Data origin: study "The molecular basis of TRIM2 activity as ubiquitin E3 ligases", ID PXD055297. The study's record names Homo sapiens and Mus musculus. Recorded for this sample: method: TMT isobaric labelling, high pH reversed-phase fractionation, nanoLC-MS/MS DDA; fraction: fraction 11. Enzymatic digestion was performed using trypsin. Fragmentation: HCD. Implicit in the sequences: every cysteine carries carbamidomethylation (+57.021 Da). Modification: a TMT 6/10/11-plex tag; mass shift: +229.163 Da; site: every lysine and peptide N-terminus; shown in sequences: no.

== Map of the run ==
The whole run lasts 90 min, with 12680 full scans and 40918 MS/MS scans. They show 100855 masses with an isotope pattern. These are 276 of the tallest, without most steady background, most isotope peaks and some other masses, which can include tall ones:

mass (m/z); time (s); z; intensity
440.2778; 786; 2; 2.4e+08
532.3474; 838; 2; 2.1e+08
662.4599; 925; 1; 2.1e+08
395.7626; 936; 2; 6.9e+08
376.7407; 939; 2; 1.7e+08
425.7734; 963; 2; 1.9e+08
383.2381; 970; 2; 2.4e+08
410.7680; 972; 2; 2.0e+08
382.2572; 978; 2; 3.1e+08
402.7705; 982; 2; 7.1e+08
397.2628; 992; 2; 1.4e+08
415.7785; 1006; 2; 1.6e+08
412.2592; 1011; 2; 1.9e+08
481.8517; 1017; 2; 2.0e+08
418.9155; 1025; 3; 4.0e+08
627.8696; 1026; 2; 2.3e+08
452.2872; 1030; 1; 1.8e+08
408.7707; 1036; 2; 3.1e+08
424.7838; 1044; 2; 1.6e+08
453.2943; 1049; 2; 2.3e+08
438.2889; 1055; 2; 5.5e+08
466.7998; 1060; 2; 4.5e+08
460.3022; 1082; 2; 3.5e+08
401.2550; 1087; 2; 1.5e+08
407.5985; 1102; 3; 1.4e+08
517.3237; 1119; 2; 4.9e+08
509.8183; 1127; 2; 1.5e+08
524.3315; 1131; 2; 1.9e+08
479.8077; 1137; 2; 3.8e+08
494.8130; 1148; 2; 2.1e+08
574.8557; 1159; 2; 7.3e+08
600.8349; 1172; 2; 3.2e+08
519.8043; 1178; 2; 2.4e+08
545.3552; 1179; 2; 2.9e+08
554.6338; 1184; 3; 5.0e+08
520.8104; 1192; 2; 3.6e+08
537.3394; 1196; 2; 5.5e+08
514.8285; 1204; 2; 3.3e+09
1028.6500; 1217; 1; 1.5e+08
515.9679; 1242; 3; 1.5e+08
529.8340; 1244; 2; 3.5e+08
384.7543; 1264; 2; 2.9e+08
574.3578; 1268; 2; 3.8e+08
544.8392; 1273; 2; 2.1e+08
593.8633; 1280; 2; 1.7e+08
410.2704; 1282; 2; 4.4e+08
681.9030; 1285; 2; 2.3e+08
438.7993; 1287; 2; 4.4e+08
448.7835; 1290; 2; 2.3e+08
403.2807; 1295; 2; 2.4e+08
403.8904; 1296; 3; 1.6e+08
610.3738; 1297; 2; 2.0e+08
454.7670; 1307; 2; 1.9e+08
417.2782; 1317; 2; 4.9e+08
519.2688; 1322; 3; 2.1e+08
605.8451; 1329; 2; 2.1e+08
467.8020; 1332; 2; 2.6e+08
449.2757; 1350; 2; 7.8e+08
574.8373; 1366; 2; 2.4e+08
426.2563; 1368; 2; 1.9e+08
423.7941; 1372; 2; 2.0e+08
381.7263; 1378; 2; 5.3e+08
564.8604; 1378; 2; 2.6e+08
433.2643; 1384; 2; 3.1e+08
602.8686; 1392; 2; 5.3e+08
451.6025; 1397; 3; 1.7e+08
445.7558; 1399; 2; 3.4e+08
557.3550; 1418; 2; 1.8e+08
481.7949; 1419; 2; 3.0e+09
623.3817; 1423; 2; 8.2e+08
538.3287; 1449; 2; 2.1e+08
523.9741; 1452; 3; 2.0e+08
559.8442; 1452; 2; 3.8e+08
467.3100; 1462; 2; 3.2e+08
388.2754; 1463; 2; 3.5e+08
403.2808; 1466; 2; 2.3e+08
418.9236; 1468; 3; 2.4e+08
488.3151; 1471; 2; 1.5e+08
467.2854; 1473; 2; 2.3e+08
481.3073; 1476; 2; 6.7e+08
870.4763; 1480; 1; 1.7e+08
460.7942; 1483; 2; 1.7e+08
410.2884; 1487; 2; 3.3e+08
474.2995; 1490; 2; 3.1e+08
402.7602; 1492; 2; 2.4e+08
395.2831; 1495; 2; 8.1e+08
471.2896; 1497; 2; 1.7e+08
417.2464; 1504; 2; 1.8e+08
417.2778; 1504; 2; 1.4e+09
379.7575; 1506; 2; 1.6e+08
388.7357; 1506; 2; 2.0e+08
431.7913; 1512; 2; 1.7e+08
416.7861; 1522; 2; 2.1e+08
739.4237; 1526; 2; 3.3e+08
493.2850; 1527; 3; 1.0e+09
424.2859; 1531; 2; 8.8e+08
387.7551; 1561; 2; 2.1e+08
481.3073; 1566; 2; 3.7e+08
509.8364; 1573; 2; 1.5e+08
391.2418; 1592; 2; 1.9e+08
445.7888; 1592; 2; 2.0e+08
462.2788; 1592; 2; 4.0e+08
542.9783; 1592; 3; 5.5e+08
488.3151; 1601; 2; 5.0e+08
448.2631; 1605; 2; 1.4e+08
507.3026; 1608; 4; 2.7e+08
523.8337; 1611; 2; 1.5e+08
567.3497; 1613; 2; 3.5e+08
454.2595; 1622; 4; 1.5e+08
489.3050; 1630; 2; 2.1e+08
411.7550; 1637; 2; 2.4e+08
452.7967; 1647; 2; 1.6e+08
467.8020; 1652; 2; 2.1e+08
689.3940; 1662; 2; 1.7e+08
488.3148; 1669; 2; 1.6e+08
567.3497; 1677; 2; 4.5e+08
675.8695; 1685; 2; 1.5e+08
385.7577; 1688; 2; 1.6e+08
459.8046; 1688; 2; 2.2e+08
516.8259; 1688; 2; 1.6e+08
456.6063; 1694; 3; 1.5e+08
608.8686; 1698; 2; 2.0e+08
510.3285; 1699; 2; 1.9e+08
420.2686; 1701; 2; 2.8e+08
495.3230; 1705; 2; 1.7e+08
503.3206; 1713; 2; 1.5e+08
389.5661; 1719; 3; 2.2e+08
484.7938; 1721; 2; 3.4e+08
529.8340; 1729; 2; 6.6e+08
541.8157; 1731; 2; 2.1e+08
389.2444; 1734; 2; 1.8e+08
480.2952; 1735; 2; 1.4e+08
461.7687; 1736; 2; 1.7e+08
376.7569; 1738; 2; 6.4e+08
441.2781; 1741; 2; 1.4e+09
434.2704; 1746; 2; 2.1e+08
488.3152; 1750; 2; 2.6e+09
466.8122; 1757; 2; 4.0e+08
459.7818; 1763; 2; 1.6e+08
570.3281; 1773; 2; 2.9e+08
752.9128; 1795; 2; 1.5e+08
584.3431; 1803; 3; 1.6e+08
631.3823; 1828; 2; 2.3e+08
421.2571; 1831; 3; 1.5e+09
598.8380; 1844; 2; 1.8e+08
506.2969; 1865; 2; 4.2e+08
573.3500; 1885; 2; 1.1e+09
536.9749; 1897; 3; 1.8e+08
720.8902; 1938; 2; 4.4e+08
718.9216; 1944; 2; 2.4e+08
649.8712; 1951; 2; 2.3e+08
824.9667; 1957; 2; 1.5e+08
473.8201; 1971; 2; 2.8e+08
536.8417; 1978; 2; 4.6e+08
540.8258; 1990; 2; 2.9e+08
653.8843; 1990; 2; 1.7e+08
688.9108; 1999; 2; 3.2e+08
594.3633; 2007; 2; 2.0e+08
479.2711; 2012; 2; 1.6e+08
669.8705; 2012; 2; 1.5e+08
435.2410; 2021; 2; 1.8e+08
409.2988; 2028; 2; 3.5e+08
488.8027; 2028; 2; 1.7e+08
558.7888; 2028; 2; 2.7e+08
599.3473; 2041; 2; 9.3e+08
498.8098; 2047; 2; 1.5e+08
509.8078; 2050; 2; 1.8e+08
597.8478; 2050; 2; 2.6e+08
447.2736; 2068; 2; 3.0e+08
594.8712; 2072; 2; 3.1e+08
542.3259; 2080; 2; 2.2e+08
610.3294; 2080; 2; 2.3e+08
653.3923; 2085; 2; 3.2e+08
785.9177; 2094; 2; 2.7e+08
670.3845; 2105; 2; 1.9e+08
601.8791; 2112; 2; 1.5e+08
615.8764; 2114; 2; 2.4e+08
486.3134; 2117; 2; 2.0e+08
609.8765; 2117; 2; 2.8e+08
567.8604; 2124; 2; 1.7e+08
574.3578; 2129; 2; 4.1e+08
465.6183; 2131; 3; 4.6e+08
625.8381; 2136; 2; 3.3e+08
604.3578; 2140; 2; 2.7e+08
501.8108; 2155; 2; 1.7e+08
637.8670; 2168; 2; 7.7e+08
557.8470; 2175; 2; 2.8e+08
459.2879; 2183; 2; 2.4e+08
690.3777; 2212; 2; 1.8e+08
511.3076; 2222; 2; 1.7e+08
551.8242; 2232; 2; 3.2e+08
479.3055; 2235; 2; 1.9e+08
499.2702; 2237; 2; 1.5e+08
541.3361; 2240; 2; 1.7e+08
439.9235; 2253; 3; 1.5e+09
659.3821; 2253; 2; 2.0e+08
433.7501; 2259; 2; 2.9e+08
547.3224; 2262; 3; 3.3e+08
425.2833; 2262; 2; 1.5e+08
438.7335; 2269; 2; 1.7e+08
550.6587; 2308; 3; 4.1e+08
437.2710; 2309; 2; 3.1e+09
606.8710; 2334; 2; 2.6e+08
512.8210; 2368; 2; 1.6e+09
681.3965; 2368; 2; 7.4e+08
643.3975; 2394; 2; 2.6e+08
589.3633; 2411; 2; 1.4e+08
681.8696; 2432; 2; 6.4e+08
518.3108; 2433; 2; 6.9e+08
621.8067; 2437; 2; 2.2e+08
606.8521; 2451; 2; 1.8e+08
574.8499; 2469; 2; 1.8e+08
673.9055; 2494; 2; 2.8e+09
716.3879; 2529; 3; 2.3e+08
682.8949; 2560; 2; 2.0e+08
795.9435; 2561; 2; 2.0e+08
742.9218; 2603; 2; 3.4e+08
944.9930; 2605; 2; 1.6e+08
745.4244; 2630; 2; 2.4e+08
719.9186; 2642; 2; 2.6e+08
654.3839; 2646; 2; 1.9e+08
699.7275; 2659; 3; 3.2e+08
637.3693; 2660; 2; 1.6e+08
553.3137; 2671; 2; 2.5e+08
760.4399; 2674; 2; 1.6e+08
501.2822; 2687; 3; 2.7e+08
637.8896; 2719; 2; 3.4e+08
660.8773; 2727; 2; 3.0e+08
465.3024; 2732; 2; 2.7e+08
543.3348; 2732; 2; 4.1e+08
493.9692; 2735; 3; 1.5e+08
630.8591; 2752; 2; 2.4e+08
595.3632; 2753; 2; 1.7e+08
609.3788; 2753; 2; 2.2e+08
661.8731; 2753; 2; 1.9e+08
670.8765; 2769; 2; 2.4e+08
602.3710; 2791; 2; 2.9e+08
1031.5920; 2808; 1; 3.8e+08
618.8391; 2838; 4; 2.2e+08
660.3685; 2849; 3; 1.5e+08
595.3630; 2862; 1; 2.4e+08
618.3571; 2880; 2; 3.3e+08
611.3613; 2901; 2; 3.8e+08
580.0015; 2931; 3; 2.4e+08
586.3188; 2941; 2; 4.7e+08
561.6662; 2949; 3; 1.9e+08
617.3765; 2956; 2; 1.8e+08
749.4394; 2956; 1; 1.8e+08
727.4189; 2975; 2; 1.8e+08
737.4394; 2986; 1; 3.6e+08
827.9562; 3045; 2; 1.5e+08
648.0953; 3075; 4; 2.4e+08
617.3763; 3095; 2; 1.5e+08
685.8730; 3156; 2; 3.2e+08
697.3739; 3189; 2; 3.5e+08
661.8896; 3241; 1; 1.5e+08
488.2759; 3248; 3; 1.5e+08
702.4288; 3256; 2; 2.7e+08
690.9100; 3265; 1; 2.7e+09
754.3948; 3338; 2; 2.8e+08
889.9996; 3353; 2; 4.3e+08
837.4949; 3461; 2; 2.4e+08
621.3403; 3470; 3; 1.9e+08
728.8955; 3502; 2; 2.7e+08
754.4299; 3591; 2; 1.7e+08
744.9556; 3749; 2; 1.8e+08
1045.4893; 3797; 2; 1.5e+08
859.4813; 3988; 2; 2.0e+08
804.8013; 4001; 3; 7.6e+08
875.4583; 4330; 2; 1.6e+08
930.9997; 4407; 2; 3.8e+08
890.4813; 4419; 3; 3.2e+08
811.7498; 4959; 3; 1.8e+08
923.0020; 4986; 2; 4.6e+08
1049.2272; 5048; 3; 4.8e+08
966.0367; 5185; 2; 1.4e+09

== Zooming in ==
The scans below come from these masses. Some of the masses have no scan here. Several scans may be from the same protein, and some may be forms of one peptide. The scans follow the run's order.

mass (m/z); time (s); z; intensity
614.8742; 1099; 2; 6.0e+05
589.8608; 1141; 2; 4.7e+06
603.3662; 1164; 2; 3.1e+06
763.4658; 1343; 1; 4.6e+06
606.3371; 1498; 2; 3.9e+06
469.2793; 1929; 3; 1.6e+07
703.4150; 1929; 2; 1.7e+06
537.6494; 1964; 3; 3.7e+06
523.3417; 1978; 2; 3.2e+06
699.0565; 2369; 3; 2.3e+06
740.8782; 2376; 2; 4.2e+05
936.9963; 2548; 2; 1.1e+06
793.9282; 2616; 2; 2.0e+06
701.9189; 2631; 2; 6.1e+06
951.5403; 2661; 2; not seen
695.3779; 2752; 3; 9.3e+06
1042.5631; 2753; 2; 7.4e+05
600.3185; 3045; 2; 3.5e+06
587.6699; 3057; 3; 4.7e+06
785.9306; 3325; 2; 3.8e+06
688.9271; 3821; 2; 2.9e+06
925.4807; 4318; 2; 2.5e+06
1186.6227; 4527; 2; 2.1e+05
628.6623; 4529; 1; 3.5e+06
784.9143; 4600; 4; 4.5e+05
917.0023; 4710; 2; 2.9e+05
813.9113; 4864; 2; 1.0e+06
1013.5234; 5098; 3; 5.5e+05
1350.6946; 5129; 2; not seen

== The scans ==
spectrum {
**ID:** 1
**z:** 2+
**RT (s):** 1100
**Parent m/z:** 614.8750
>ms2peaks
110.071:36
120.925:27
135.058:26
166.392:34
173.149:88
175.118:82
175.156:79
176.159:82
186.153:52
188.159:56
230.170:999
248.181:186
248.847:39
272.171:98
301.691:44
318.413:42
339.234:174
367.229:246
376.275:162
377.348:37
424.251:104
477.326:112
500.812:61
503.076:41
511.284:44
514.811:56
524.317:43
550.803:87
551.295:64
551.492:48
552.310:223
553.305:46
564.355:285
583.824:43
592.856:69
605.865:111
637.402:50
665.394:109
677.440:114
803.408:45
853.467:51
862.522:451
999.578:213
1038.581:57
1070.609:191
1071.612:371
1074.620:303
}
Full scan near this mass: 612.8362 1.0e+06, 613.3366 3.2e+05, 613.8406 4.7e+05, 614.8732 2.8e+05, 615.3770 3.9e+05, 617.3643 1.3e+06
Fragment assignments: {"y1": 376.28, "y2": 477.33, "y3": 564.36, "y4": 677.44, "y6": 862.52, "b1": 367.23, "b2": 424.25, "b3": 552.31, "b4": 665.39, "b6": 853.47, "a1": 339.23, "a3": 524.32, "a4": 637.40, "prec-18^2": 605.87, "immonium H": 110.07, "cleaved tag": 230.17}
Proposed sequence: HGQISTK 99%

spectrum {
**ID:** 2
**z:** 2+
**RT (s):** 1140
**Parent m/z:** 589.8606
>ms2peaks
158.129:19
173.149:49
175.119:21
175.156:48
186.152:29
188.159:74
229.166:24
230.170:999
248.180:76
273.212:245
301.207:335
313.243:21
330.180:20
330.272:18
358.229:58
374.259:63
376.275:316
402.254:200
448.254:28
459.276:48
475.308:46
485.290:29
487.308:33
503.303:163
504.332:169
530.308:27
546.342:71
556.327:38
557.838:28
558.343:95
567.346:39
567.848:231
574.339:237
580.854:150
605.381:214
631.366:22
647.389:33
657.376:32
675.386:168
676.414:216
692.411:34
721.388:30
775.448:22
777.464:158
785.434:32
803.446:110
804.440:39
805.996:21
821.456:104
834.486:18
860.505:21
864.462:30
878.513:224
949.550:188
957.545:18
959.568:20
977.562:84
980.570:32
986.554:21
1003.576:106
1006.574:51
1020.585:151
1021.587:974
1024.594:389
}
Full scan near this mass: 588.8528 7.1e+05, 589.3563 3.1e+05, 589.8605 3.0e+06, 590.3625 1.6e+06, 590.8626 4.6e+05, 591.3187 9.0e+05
Fragment assignments: -
Proposed sequence: none found

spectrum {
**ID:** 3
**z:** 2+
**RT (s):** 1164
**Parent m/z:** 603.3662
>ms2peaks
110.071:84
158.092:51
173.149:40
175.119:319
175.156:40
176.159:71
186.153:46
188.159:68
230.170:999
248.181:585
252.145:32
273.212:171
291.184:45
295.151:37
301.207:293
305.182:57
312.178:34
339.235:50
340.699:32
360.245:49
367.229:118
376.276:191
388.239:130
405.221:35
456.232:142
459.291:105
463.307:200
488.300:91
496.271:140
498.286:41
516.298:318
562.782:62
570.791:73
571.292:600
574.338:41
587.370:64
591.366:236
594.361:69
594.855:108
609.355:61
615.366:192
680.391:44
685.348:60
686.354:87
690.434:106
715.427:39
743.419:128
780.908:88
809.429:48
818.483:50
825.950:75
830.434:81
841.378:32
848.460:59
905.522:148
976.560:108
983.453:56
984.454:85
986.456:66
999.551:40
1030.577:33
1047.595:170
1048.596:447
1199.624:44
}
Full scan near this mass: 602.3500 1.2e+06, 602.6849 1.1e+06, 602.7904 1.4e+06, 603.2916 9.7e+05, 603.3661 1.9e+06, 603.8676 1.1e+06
Fragment assignments: {"y1": 376.28, "y2": 463.31, "y3": 591.37, "y4": 690.43, "y6": 905.52, "b1": 301.21, "b2": 388.24, "b3": 516.30, "b4": 615.37, "b5": 743.42, "y3-17": 574.34, "b3-18": 498.29, "a1": 273.21, "a2": 360.25, "a3": 488.30, "a4": 587.37, "a5": 715.43, "prec-18^2": 594.36, "prec-17^2": 594.86, "cleaved tag": 230.17}
Proposed sequence: ASQVQSK 99%

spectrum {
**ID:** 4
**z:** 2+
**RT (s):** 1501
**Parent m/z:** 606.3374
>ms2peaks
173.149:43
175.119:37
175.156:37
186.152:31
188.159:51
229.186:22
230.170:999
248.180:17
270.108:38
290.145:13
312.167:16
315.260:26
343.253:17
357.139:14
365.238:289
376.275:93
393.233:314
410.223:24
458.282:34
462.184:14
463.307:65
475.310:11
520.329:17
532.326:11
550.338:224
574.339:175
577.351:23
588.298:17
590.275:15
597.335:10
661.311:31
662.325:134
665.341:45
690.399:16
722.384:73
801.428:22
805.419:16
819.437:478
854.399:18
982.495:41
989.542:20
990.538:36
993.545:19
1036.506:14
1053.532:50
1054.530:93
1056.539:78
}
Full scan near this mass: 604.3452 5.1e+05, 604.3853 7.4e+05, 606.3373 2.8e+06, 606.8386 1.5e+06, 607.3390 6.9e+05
Fragment assignments: {"y1": 376.28, "y2": 463.31, "y3": 550.34, "y5": 722.38, "y6": 819.44, "y6^2": 410.22, "b1": 393.23, "b4": 662.33, "y3-18": 532.33, "y6-18": 801.43, "a1": 365.24, "prec-18^2": 597.34, "internal PGD": 270.11, "internal PGDS": 357.14, "cleaved tag": 230.17}
Proposed sequence: YPGDSSK 99%

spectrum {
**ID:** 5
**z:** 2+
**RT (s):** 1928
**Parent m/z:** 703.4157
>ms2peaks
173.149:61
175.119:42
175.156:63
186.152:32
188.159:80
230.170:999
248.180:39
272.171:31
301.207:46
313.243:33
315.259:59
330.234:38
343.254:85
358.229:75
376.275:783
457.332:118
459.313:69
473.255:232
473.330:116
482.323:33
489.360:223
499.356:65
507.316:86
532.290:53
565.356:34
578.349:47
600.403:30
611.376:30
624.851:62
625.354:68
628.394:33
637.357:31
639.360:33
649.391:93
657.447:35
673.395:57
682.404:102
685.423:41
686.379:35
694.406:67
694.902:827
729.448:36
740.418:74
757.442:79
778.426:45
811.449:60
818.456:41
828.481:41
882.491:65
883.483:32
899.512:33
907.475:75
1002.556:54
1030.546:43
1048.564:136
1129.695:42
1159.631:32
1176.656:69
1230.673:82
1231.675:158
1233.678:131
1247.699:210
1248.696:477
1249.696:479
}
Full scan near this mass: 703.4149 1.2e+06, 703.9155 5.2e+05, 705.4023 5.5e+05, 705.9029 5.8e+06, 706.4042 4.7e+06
Fragment assignments: {"y1": 376.28, "y2": 507.32, "y3": 578.35, "y4": 649.39, "y5": 778.43, "y6": 907.48, "y7^2": 532.29, "b1": 343.25, "b2": 499.36, "b3": 628.39, "b4": 757.44, "b5": 828.48, "b6": 899.51, "b7": 1030.55, "b2-17": 482.32, "b3-17": 611.38, "b4-17": 740.42, "b5-17": 811.45, "b6-17": 882.49, "a1": 315.26, "a3": 600.40, "a4": 729.45, "a7": 1002.56, "prec-18^2": 694.41, "prec-17^2": 694.90, "cleaved tag": 230.17}
Proposed sequence: LREEAAMK 99%

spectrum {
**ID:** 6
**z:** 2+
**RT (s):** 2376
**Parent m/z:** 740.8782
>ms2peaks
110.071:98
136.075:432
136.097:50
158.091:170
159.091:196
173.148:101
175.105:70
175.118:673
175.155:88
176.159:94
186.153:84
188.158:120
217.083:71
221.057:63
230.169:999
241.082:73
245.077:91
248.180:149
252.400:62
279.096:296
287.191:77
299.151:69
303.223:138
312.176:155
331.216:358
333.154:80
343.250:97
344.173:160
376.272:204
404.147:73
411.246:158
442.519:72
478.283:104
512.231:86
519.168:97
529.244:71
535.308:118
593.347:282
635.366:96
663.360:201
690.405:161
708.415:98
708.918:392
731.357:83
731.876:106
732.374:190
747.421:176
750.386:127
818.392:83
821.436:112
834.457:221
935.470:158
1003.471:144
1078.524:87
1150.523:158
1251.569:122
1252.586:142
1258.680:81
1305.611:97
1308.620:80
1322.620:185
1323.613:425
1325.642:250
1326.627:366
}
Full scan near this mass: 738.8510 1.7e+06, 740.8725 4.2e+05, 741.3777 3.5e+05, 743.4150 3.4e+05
Fragment assignments: {"y1": 175.12, "y6": 731.36, "y7": 818.39, "y9": 1003.47, "y10": 1150.52, "b1": 331.22, "b2": 478.28, "b3": 535.31, "b4": 663.36, "b5": 750.39, "b6": 821.44, "b7": 935.47, "y1-17": 158.09, "y2-17": 344.17, "y4-17": 529.24, "a1": 303.22, "a4": 635.37, "prec-18^2": 731.88, "prec-17^2": 732.37, "internal FGQ": 333.15, "immonium W": 159.09, "cleaved tag": 230.17}
Proposed sequence: TFGQSANGQWR 99%

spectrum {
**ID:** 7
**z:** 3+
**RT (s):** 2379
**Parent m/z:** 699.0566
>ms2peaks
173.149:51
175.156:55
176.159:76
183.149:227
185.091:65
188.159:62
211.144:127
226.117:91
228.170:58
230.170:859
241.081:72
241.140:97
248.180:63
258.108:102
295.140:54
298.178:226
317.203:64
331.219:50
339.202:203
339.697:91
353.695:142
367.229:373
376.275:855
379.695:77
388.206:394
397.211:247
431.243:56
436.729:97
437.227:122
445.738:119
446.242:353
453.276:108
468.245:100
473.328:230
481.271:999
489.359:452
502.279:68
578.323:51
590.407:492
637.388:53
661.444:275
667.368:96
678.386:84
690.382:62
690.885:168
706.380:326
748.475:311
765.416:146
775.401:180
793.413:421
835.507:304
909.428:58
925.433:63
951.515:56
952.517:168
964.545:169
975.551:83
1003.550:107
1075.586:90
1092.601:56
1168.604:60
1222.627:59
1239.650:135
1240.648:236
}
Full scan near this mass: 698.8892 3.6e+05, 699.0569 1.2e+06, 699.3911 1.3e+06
Fragment assignments: {"y1": 376.28, "y2": 489.36, "y3": 590.41, "y4": 661.44, "y5": 748.48, "y6": 835.51, "y7": 964.55, "y8": 1092.60, "b1": 367.23, "b2": 481.27, "b2^2": 241.14, "b3": 578.32, "b4": 706.38, "b4^2": 353.70, "b5": 793.41, "b5^2": 397.21, "b6^2": 445.74, "b7": 1003.55, "b7^2": 502.28, "y8-17": 1075.59, "b5-18": 775.40, "b5-18^2": 388.21, "b6-18^2": 436.73, "b6-17^2": 437.23, "a2": 453.28, "a4": 678.39, "a5": 765.42, "a7": 975.55, "internal PL-28": 183.15, "internal SP": 185.09, "internal PL": 211.14, "internal PQ": 226.12, "internal QE": 258.11, "internal SPL": 298.18, "internal PLQ": 339.20, "internal PLQE": 468.25, "cleaved tag": 230.17}
Proposed sequence: HNPQSPLQESSATLK 99%

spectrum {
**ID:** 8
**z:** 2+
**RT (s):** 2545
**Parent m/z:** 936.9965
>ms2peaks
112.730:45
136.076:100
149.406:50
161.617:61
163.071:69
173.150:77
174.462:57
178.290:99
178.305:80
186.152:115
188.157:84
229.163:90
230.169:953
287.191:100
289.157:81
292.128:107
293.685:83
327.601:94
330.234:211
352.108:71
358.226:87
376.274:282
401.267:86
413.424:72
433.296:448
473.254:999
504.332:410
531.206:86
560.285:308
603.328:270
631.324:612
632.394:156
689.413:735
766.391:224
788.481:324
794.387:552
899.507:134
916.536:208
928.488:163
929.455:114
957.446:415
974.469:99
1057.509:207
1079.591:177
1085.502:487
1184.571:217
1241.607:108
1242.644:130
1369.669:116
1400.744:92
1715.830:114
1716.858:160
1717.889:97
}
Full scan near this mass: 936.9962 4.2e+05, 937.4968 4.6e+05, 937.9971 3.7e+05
Fragment assignments: {"y1": 376.27, "y2": 433.30, "y3": 504.33, "y4": 632.39, "y5": 689.41, "y6": 788.48, "y7": 916.54, "y8": 1079.59, "y11": 1400.74, "b1": 287.19, "b2": 358.23, "b3": 473.25, "b4": 560.29, "b5": 631.32, "b6": 794.39, "b7": 957.45, "b8": 1085.50, "b9": 1184.57, "b10": 1241.61, "b11": 1369.67, "y7-17": 899.51, "a2": 330.23, "a5": 603.33, "a6": 766.39, "a7": 929.46, "a8": 1057.51, "prec-17^2": 928.49, "internal YQ": 292.13, "immonium Y": 136.08, "cleaved tag": 230.17}
Proposed sequence: GADSAYYQVGQAGK 99%

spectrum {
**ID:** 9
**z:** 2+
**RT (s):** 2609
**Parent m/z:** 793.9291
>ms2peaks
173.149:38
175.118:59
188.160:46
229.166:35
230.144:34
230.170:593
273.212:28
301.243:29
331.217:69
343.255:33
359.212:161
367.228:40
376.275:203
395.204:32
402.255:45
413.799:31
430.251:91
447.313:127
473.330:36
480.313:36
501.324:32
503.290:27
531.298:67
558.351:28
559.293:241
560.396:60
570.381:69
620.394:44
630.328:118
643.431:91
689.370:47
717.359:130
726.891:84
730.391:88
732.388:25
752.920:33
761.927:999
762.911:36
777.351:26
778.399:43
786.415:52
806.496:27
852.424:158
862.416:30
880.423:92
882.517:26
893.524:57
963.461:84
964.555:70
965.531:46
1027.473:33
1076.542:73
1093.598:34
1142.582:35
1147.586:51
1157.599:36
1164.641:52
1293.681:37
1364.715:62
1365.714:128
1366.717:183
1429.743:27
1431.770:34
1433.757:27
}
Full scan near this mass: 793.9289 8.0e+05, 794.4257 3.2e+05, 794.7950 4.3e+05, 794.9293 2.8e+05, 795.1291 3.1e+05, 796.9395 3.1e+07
Fragment assignments: {"y1": 376.28, "y2": 447.31, "y3": 560.40, "y8": 1157.60, "b1": 359.21, "b2": 430.25, "b3": 559.29, "b4": 630.33, "b5": 717.36, "b6": 880.42, "b7": 1027.47, "y4-64": 643.43, "y5-64": 806.50, "y6-64": 893.52, "y9-64": 1164.64, "b6-18": 862.42, "b7-64": 963.46, "b8-64": 1076.54, "b9-64": 1147.59, "a1": 331.22, "a2": 402.26, "a3": 531.30, "a5": 689.37, "a6": 852.42, "prec-64^2": 761.93, "cleaved tag": 230.17}
Proposed sequence: EAEASYM(ox)LAK 99%

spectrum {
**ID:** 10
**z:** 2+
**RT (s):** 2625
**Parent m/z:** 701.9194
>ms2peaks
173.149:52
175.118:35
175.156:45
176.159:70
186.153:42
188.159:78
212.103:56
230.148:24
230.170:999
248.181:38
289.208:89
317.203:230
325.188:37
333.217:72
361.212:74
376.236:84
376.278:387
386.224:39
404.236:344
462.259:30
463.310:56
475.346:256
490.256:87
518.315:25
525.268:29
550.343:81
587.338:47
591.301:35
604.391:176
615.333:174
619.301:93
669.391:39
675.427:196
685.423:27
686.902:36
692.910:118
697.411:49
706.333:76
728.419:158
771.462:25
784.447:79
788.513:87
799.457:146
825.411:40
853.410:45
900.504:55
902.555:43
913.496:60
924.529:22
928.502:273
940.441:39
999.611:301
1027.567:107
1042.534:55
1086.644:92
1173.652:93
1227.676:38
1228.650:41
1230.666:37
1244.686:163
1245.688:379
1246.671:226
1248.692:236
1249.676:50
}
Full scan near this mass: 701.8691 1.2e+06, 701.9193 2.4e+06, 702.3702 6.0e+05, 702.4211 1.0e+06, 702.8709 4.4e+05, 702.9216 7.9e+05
Fragment assignments: {"y1": 376.28, "y2": 475.35, "y3": 604.39, "y4": 675.43, "y5": 788.51, "y6": 902.56, "y7": 999.61, "y8": 1086.64, "b1": 317.20, "b2": 404.24, "b4": 615.33, "b5": 728.42, "b6": 799.46, "b7": 928.50, "b8": 1027.57, "b2-18": 386.22, "a1": 289.21, "a4": 587.34, "a6": 771.46, "a7": 900.50, "internal PN": 212.10, "internal PNL": 325.19, "internal PNLAE": 525.27, "cleaved tag": 230.17}
Proposed sequence: SSPNLAEVK 99%

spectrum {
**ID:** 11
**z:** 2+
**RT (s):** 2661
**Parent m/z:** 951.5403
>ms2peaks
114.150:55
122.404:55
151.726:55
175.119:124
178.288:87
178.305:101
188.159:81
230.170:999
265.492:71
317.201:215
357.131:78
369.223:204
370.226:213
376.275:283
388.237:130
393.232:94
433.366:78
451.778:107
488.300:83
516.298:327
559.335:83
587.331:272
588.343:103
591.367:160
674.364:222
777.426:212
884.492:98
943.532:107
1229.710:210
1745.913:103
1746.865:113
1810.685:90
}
Fragment assignments: {"y1": 376.28, "y3": 591.37, "y5": 777.43, "b1": 317.20, "b2": 388.24, "b3": 516.30, "b4": 587.33, "b5": 674.36, "b7": 884.49, "b2-18": 370.23, "a3": 488.30, "a4": 559.34, "cleaved tag": 230.17}
Proposed sequence: SAQASPLLQGESQK 99%

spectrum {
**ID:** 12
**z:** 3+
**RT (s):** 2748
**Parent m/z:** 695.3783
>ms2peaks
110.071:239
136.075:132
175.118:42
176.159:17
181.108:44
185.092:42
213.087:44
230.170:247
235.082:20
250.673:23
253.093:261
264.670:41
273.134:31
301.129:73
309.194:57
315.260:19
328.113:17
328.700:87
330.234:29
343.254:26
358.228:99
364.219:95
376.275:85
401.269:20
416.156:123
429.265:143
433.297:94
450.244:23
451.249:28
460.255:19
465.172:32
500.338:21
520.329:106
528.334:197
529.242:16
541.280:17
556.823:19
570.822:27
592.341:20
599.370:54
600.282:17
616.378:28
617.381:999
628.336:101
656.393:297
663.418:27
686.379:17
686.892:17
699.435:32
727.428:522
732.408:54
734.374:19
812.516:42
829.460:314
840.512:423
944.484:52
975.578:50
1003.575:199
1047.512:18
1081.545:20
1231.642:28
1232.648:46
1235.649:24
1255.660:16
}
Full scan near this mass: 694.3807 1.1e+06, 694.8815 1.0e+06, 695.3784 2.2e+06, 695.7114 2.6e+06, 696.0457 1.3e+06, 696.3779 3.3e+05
Fragment assignments: {"y1": 376.28, "y2": 433.30, "y3": 520.33, "y4": 617.38, "y4^2": 309.19, "y5": 732.41, "y6": 829.46, "y7": 944.48, "y8": 1081.55, "y8^2": 541.28, "b1": 358.23, "b2": 429.27, "b3": 528.33, "b4": 656.39, "b5": 727.43, "b6": 840.51, "b7": 1003.58, "b8^2": 570.82, "b9": 1255.66, "b9^2": 628.34, "b11^2": 734.37, "y4-18": 599.37, "a1": 330.23, "a2": 401.27, "a3": 500.34, "a5": 699.44, "a6": 812.52, "a7": 975.58, "internal PS": 185.09, "internal DP": 213.09, "internal HD": 253.09, "internal YH-28": 273.13, "internal YH": 301.13, "internal DPD": 328.11, "internal YHD": 416.16, "internal HDPD": 465.17, "internal LYHD": 529.24, "immonium H": 110.07, "immonium Y": 136.08, "cleaved tag": 230.17}
Proposed sequence: QAVQALYHDPDPSGK 99%

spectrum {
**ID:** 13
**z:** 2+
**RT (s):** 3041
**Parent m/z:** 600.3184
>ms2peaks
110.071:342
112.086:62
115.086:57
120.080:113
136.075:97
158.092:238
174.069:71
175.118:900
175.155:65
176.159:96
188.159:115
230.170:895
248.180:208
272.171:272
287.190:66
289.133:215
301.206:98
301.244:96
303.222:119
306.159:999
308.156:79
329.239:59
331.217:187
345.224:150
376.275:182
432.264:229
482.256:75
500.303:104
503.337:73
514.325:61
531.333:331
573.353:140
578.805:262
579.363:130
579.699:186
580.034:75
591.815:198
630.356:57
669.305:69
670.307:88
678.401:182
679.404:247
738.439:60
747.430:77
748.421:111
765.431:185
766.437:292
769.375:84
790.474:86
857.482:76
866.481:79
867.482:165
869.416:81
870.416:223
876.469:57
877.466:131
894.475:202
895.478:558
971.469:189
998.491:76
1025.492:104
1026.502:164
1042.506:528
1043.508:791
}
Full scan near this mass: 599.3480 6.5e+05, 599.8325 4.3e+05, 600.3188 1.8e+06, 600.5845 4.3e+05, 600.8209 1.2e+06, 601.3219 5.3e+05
Fragment assignments: {"y1": 175.12, "y2": 306.16, "y5": 669.31, "y7": 869.42, "b1": 331.22, "b2": 432.26, "b3": 531.33, "b4": 678.40, "b5": 765.43, "b6": 894.48, "y1-17": 158.09, "y2-17": 289.13, "b6-18": 876.47, "a1": 303.22, "a3": 503.34, "a6": 866.48, "immonium R-17": 112.09, "immonium F": 120.08, "cleaved tag": 230.17}
Proposed sequence: TTVFSEMR 99%

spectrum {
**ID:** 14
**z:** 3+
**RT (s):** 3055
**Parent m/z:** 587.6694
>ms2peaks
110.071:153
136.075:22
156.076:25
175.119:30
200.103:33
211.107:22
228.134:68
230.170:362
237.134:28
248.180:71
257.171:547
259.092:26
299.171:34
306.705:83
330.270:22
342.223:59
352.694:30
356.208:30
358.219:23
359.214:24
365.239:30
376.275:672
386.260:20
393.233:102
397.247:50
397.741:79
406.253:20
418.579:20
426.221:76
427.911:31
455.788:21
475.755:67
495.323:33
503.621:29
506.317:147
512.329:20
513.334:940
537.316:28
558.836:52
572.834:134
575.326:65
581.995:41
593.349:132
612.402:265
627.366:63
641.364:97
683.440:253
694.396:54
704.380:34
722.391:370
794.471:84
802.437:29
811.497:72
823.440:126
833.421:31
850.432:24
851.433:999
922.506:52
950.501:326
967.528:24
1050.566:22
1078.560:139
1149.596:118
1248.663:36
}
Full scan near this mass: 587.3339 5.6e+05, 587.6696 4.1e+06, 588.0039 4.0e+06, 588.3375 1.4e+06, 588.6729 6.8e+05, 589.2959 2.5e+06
Fragment assignments: {"y1": 376.28, "y2": 513.33, "y2^2": 257.17, "y3": 612.40, "y3^2": 306.71, "y4": 683.44, "y4^2": 342.22, "y5": 811.50, "y5^2": 406.25, "y6^2": 455.79, "b1": 393.23, "b2": 506.32, "b3": 593.35, "b4": 722.39, "b5": 851.43, "b6": 950.50, "b7": 1078.56, "b8": 1149.60, "b9": 1248.66, "y2-18": 495.32, "y5-17": 794.47, "y5-17^2": 397.74, "b4-18": 704.38, "b5-18": 833.42, "a1": 365.24, "a4": 694.40, "a5": 823.44, "a6": 922.51, "a7": 1050.57, "prec-17^3": 582.00, "internal QA": 200.10, "internal VQ": 228.13, "internal VH": 237.13, "internal EE": 259.09, "internal VQA": 299.17, "immonium H": 110.07, "immonium Y": 136.08, "cleaved tag": 230.17}
Proposed sequence: YLSEEVQAVHK 99%

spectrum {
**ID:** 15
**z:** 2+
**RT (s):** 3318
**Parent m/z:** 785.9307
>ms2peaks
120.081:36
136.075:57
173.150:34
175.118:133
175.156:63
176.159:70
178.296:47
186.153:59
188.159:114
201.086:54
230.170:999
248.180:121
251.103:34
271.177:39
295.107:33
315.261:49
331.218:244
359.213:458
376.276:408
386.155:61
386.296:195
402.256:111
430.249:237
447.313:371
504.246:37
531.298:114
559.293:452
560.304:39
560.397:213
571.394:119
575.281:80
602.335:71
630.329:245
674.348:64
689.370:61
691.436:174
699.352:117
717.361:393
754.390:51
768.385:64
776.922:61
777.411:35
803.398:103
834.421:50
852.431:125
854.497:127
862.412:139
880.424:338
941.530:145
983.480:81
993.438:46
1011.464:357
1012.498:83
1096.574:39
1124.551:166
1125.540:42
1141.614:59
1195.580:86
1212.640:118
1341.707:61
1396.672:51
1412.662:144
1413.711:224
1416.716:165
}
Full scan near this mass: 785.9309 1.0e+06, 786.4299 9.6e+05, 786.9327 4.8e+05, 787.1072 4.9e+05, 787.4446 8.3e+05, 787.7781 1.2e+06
Compared with scan 9, the neutral mass is about 16.00 Da lighter. Shared peaks include scan 9's b2, b3, b4, b5, b6, y1, y2 and y3. Shifted by that mass: scan 9's b7 to 1011.46, y8 to 1141.61.
Fragment assignments: {"y1": 376.28, "y2": 447.31, "y3": 560.40, "y4": 691.44, "y5": 854.50, "y6": 941.53, "y8": 1141.61, "y9": 1212.64, "b1": 359.21, "b2": 430.25, "b3": 559.29, "b4": 630.33, "b5": 717.36, "b6": 880.42, "b7": 1011.46, "b8": 1124.55, "b9": 1195.58, "b5-18": 699.35, "b6-18": 862.41, "a1": 331.22, "a2": 402.26, "a3": 531.30, "a4": 602.34, "a5": 689.37, "a6": 852.43, "prec-18^2": 776.92, "prec-17^2": 777.41, "internal AE": 201.09, "internal SY": 251.10, "immonium Y": 136.08, "cleaved tag": 230.17}
Proposed sequence: EAEASYMLAK 99%

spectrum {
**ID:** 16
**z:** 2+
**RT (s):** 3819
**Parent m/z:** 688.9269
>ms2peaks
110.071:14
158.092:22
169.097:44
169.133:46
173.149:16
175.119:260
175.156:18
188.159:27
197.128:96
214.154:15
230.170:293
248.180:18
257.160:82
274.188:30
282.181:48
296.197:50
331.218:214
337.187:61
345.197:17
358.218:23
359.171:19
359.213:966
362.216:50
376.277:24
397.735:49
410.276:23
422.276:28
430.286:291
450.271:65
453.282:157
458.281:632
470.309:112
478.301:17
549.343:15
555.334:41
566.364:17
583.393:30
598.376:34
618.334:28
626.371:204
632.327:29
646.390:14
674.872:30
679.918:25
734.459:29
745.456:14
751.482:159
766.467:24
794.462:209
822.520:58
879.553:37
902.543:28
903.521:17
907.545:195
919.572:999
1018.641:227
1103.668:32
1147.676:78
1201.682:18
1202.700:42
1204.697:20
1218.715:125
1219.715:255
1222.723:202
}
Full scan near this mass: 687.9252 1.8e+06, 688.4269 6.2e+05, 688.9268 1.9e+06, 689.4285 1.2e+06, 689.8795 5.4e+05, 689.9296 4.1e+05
Fragment assignments: {"y1": 175.12, "y2": 274.19, "y4": 470.31, "y5": 583.39, "y7": 751.48, "y8": 822.52, "y9": 919.57, "y10": 1018.64, "b1": 359.21, "b2": 458.28, "b3": 555.33, "b4": 626.37, "b6": 794.46, "b7": 907.55, "b9": 1103.67, "y1-17": 158.09, "y2-17": 257.16, "y4-17": 453.28, "y5-17": 566.36, "y7-17": 734.46, "y9-17": 902.54, "a1": 331.22, "a2": 430.29, "a4": 598.38, "a6": 766.47, "a7": 879.55, "prec-18^2": 679.92, "internal PA": 169.10, "internal VP-28": 169.13, "internal VP": 197.13, "internal PAL": 282.18, "internal PVV": 296.20, "internal PAPA": 337.19, "internal PAPAL": 450.27, "internal PALPV": 478.30, "cleaved tag": 230.17}
Proposed sequence: EVPAPALPVVR 99%

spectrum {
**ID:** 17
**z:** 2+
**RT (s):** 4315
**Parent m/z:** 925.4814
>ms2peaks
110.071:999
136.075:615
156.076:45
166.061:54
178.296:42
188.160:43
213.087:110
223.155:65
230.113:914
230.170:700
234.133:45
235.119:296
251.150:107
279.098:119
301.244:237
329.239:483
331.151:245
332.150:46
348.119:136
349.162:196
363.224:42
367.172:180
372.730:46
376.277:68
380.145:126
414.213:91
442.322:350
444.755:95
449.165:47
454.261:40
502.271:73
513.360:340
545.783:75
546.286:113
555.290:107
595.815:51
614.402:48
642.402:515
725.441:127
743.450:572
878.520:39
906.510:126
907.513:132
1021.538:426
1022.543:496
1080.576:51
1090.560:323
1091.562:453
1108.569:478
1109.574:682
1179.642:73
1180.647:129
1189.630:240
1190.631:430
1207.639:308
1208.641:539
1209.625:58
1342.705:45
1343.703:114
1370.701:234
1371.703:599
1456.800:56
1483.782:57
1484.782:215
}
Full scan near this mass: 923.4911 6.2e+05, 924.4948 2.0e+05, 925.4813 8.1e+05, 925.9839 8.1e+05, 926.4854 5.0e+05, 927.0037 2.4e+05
Fragment assignments: {"y2": 230.11, "y3": 367.17, "b1": 329.24, "b2": 442.32, "b3": 513.36, "b4": 642.40, "b5": 743.45, "b6": 906.51, "b7": 1021.54, "b8": 1108.57, "b9": 1207.64, "b10": 1370.70, "b11": 1483.78, "y2-17": 213.09, "y3-18": 349.16, "b5-18": 725.44, "b8-18": 1090.56, "b9-18": 1189.63, "a1": 301.24, "a6": 878.52, "a8": 1080.58, "a9": 1179.64, "a10": 1342.71, "internal LH-28": 223.16, "internal HP": 235.12, "internal LH": 251.15, "internal YD": 279.10, "internal TYD": 380.15, "internal YLH": 414.21, "immonium H": 110.07, "immonium Y": 136.08, "cleaved tag": 230.17, "b6 13C": 907.51, "b7 13C": 1022.54}
Proposed sequence: VLAETYDSVYLHPN 99%

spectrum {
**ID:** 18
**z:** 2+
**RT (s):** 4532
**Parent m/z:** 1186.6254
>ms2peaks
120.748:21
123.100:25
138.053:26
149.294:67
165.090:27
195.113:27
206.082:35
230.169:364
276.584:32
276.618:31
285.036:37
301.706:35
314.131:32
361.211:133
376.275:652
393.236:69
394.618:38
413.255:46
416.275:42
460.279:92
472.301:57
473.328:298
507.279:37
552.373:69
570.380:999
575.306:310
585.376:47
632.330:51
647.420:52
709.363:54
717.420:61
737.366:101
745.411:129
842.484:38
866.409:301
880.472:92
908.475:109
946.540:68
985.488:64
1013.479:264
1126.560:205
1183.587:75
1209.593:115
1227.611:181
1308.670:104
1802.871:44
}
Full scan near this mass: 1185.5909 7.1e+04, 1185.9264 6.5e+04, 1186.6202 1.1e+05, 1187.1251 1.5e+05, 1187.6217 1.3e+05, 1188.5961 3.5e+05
Fragment assignments: {"y1": 376.28, "y2": 473.33, "y3": 570.38, "b1": 393.24, "b2": 507.28, "b4": 737.37, "b5": 866.41, "b6": 1013.48, "b7": 1126.56, "b8": 1227.61, "b13": 1802.87, "y3-18": 552.37, "y11-17^2": 745.41, "b8-18": 1209.59, "b9-18": 1308.67, "a6": 985.49, "internal PP": 195.11, "cleaved tag": 230.17}
Proposed sequence: YNTEEFITVYPTDPPK 99%

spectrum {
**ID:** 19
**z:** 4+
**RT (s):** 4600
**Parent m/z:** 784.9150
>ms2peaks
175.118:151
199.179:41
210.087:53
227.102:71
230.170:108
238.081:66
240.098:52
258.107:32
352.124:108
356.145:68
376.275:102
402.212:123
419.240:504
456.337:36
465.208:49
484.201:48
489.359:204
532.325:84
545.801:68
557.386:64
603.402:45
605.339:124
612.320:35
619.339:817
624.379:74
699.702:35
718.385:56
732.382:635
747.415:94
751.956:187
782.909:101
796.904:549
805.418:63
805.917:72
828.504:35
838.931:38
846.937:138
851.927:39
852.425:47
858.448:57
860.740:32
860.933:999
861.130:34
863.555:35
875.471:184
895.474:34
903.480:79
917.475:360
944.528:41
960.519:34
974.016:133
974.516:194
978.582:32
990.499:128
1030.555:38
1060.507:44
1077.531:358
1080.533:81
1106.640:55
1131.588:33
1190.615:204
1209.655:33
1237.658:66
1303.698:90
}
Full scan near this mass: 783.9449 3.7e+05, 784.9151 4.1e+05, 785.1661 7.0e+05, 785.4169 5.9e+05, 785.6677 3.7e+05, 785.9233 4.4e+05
Fragment assignments: {"y1": 175.12, "y3": 419.24, "y4": 532.33, "y6": 747.42, "y7": 875.47, "y8": 990.50, "y9": 1077.53, "y10": 1190.62, "y11": 1303.70, "b3": 624.38, "b8^2": 545.80, "b9": 1237.66, "b9^2": 619.34, "b11^2": 732.38, "b12^2": 796.90, "b13^2": 860.93, "b14^2": 917.48, "b15^2": 974.02, "b16^2": 1030.56, "b18^2": 1131.59, "y3-17": 402.21, "y7-17": 858.45, "y9-17": 1060.51, "b13-18^2": 851.93, "b13-17^2": 852.43, "internal PE": 227.10, "internal EQ-18": 240.10, "internal EQ": 258.11, "internal PEE": 356.15, "internal PEEQ": 484.20, "cleaved tag": 230.17, "b15^2 13C": 974.52}
Proposed sequence: THRPPQSGFPEEQLLLSDQQSLPFR 99%

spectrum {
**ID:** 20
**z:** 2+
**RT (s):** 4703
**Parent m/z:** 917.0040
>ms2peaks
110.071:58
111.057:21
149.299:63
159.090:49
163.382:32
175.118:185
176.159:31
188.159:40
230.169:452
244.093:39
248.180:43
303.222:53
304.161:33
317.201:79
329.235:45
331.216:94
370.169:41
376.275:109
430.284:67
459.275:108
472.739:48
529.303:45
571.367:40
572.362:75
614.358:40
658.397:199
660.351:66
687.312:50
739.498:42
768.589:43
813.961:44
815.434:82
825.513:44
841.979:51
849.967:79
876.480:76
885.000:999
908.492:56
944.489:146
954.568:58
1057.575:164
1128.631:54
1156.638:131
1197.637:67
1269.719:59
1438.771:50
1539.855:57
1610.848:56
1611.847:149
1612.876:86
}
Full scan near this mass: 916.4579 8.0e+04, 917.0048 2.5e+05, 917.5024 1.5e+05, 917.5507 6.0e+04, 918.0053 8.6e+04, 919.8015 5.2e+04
Fragment assignments: {"y1": 175.12, "y2": 304.16, "b1": 331.22, "b2": 459.28, "b3": 572.36, "b5": 815.43, "b6": 944.49, "b7": 1057.58, "b8": 1156.64, "b9": 1269.72, "y7-64": 825.51, "y10-64": 1197.64, "a1": 303.22, "prec-64^2": 885.00, "prec-17^2": 908.49, "cleaved tag": 230.17}
Proposed sequence: TQLNEELVLLM(ox)ER 99%

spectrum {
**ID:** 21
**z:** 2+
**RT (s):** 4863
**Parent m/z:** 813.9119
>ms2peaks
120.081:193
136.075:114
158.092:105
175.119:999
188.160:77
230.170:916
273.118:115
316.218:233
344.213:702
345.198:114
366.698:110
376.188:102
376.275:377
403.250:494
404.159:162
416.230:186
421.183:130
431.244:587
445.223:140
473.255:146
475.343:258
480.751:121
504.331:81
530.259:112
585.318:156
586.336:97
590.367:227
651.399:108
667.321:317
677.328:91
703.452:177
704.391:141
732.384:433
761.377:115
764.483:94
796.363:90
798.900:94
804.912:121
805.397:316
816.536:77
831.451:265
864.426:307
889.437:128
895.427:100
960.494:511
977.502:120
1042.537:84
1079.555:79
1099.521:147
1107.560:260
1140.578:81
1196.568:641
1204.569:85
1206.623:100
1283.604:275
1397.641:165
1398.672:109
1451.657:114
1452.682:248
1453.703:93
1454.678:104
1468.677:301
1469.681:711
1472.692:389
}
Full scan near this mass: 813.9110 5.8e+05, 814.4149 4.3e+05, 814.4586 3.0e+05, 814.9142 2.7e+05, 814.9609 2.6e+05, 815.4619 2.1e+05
Fragment assignments: {"y1": 175.12, "y3": 421.18, "y5": 667.32, "y6": 796.36, "y7": 895.43, "y9": 1099.52, "y10": 1196.57, "y11": 1283.60, "b1": 344.21, "b2": 431.24, "b4": 585.32, "b5": 732.38, "b6": 831.45, "b7": 960.49, "b8": 1107.56, "b9": 1206.62, "b11": 1452.68, "y1-17": 158.09, "y2-17": 273.12, "y3-17": 404.16, "a1": 316.22, "a2": 403.25, "a5": 704.39, "prec-18^2": 804.91, "prec-17^2": 805.40, "internal FVE": 376.19, "internal PGFVE": 530.26, "internal PGFVEF": 677.33, "immonium F": 120.08, "cleaved tag": 230.17}
Proposed sequence: NSPGFVEFVMDR 99%

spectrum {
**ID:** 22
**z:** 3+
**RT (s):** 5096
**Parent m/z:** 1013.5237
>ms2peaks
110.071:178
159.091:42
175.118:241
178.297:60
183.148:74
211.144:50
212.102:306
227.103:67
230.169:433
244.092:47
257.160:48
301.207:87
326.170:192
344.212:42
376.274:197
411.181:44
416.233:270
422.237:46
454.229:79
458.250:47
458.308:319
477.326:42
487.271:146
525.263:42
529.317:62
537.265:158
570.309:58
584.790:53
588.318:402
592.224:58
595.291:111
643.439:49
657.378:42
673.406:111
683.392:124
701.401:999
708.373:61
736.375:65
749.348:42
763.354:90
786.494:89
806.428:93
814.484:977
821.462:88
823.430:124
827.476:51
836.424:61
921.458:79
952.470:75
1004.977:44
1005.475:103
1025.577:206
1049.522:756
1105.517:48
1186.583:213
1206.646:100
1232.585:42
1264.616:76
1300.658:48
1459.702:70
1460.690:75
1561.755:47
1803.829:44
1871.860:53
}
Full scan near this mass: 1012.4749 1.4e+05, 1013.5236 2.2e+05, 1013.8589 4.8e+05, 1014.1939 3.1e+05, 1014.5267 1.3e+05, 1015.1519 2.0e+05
Fragment assignments: {"y1": 175.12, "y4": 458.31, "y7": 823.43, "y8": 952.47, "y9": 1049.52, "y9^2": 525.26, "y10": 1186.58, "y12": 1459.70, "y15": 1803.83, "b1": 301.21, "b2": 416.23, "b3": 487.27, "b4": 588.32, "b5": 701.40, "b6": 814.48, "b8": 1025.58, "y2-17": 257.16, "y10-18^2": 584.79, "b4-18": 570.31, "b5-18": 683.39, "a5": 673.41, "a6": 786.49, "internal IP-28": 183.15, "internal IP": 211.14, "internal PN": 212.10, "internal PE": 227.10, "internal DQ": 244.09, "internal PLD": 326.17, "internal CIH": 411.18, "internal IPNP": 422.24, "internal PLDQ": 454.23, "internal PNPLD": 537.27, "internal PESYD": 592.22, "immonium H": 110.07, "cleaved tag": 230.17}
Proposed sequence: ADATLIPNPLDQTCIHPESYDIAVR 99%

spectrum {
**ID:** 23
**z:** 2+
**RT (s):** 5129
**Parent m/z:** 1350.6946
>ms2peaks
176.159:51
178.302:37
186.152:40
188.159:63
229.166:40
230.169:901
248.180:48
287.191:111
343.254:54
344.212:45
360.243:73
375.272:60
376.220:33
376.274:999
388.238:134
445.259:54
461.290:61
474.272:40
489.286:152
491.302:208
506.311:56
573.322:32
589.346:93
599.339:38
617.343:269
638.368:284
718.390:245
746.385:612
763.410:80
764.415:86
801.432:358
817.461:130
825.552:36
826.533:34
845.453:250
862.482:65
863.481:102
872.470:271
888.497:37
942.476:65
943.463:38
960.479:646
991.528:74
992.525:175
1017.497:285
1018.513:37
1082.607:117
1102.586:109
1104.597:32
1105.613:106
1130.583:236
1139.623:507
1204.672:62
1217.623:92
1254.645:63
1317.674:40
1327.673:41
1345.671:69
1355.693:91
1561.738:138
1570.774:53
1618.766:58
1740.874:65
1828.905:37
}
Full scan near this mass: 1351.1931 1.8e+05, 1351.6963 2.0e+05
Fragment assignments: {"y1": 376.27, "y2": 491.30, "y3": 638.37, "y4": 801.43, "y5": 872.47, "y7": 1082.61, "y8": 1139.62, "y9": 1254.65, "y10": 1355.69, "y12": 1570.77, "y14": 1740.87, "b1": 287.19, "b2": 388.24, "b3": 489.29, "b4": 617.34, "b5": 746.39, "b6": 845.45, "b7": 960.48, "b8": 1017.50, "b9": 1130.58, "b10": 1217.62, "b11": 1345.67, "b13": 1561.74, "b14": 1618.77, "b16": 1828.91, "y2-17": 474.27, "b4-18": 599.34, "b7-18": 942.48, "b11-18": 1327.67, "a2": 360.24, "a3": 461.29, "a4": 589.35, "a5": 718.39, "a6": 817.46, "a9": 1102.59, "a11": 1317.67, "cleaved tag": 230.17}
Proposed sequence: GTTQEVDGLSQTDGPLAYFDK 99%

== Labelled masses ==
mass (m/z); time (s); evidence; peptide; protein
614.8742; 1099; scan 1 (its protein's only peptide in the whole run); HGQISTK; Fcho2 (rests on one peptide)
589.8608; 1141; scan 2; unassigned; -
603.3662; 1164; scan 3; ASQVQSK; Abcf3
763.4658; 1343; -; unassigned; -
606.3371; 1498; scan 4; YPGDSSK; Tmtc3
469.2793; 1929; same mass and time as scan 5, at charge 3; LREEAAMK; Fam162a
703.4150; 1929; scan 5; LREEAAMK; Fam162a
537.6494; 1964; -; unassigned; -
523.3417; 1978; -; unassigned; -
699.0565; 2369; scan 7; HNPQSPLQESSATLK; Hdac6
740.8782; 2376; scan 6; TFGQSANGQWR; Senp1
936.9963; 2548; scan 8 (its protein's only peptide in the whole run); GADSAYYQVGQAGK; Pikfyve (rests on one peptide)
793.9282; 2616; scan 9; EAEASYM(ox)LAK; Tmtc3
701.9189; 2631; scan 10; SSPNLAEVK; Hdac6
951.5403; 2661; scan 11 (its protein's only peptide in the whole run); SAQASPLLQGESQK; Rttn (rests on one peptide)
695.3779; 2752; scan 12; QAVQALYHDPDPSGK; Tnpo3
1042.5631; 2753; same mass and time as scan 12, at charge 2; QAVQALYHDPDPSGK; Tnpo3
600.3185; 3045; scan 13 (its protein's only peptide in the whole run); TTVFSEMR; Wnt1 (rests on one peptide)
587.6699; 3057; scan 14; YLSEEVQAVHK; Usp39
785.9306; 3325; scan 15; EAEASYMLAK; Tmtc3
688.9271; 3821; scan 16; EVPAPALPVVR; Usp39
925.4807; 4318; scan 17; VLAETYDSVYLHPN; Hdac6
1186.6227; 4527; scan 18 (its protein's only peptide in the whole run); YNTEEFITVYPTDPPK; Otulin (rests on one peptide)
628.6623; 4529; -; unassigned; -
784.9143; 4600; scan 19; THRPPQSGFPEEQLLLSDQQSLPFR; Senp1
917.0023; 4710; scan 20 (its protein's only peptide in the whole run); TQLNEELVLLM(ox)ER; Npr2 (rests on one peptide)
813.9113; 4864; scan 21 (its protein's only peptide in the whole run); NSPGFVEFVMDR; Psmd5 (rests on one peptide)
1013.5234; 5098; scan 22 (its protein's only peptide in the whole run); ADATLIPNPLDQTCIHPESYDIAVR; Srbd1 (rests on one peptide)
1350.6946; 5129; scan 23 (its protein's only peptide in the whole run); GTTQEVDGLSQTDGPLAYFDK; Atp11c (rests on one peptide)

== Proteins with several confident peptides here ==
- Scans 4, 9 and 15: 2 peptides of Protein O-mannosyl-transferase TMTC3 (Tmtc3, Q8BRH0). These scans cover residues 345-351 and 503-512 of its 920 residues.
- Scans 6 and 19: 2 peptides of Sentrin-specific protease 1 (Senp1, P59110). These scans cover residues 26-50 and 89-99 of its 640 residues.
- Scans 7, 10 and 17: 3 peptides of Protein deacetylase HDAC6 (Hdac6, Q9Z2V5). These scans cover residues 17-31, 42-50 and 165-178 of its 1149 residues.
- Scans 14 and 16: 2 peptides of Ubiquitin carboxyl-terminal hydrolase 39 (Usp39, Q3TIX9). These scans cover residues 60-70 and 482-492 of its 564 residues.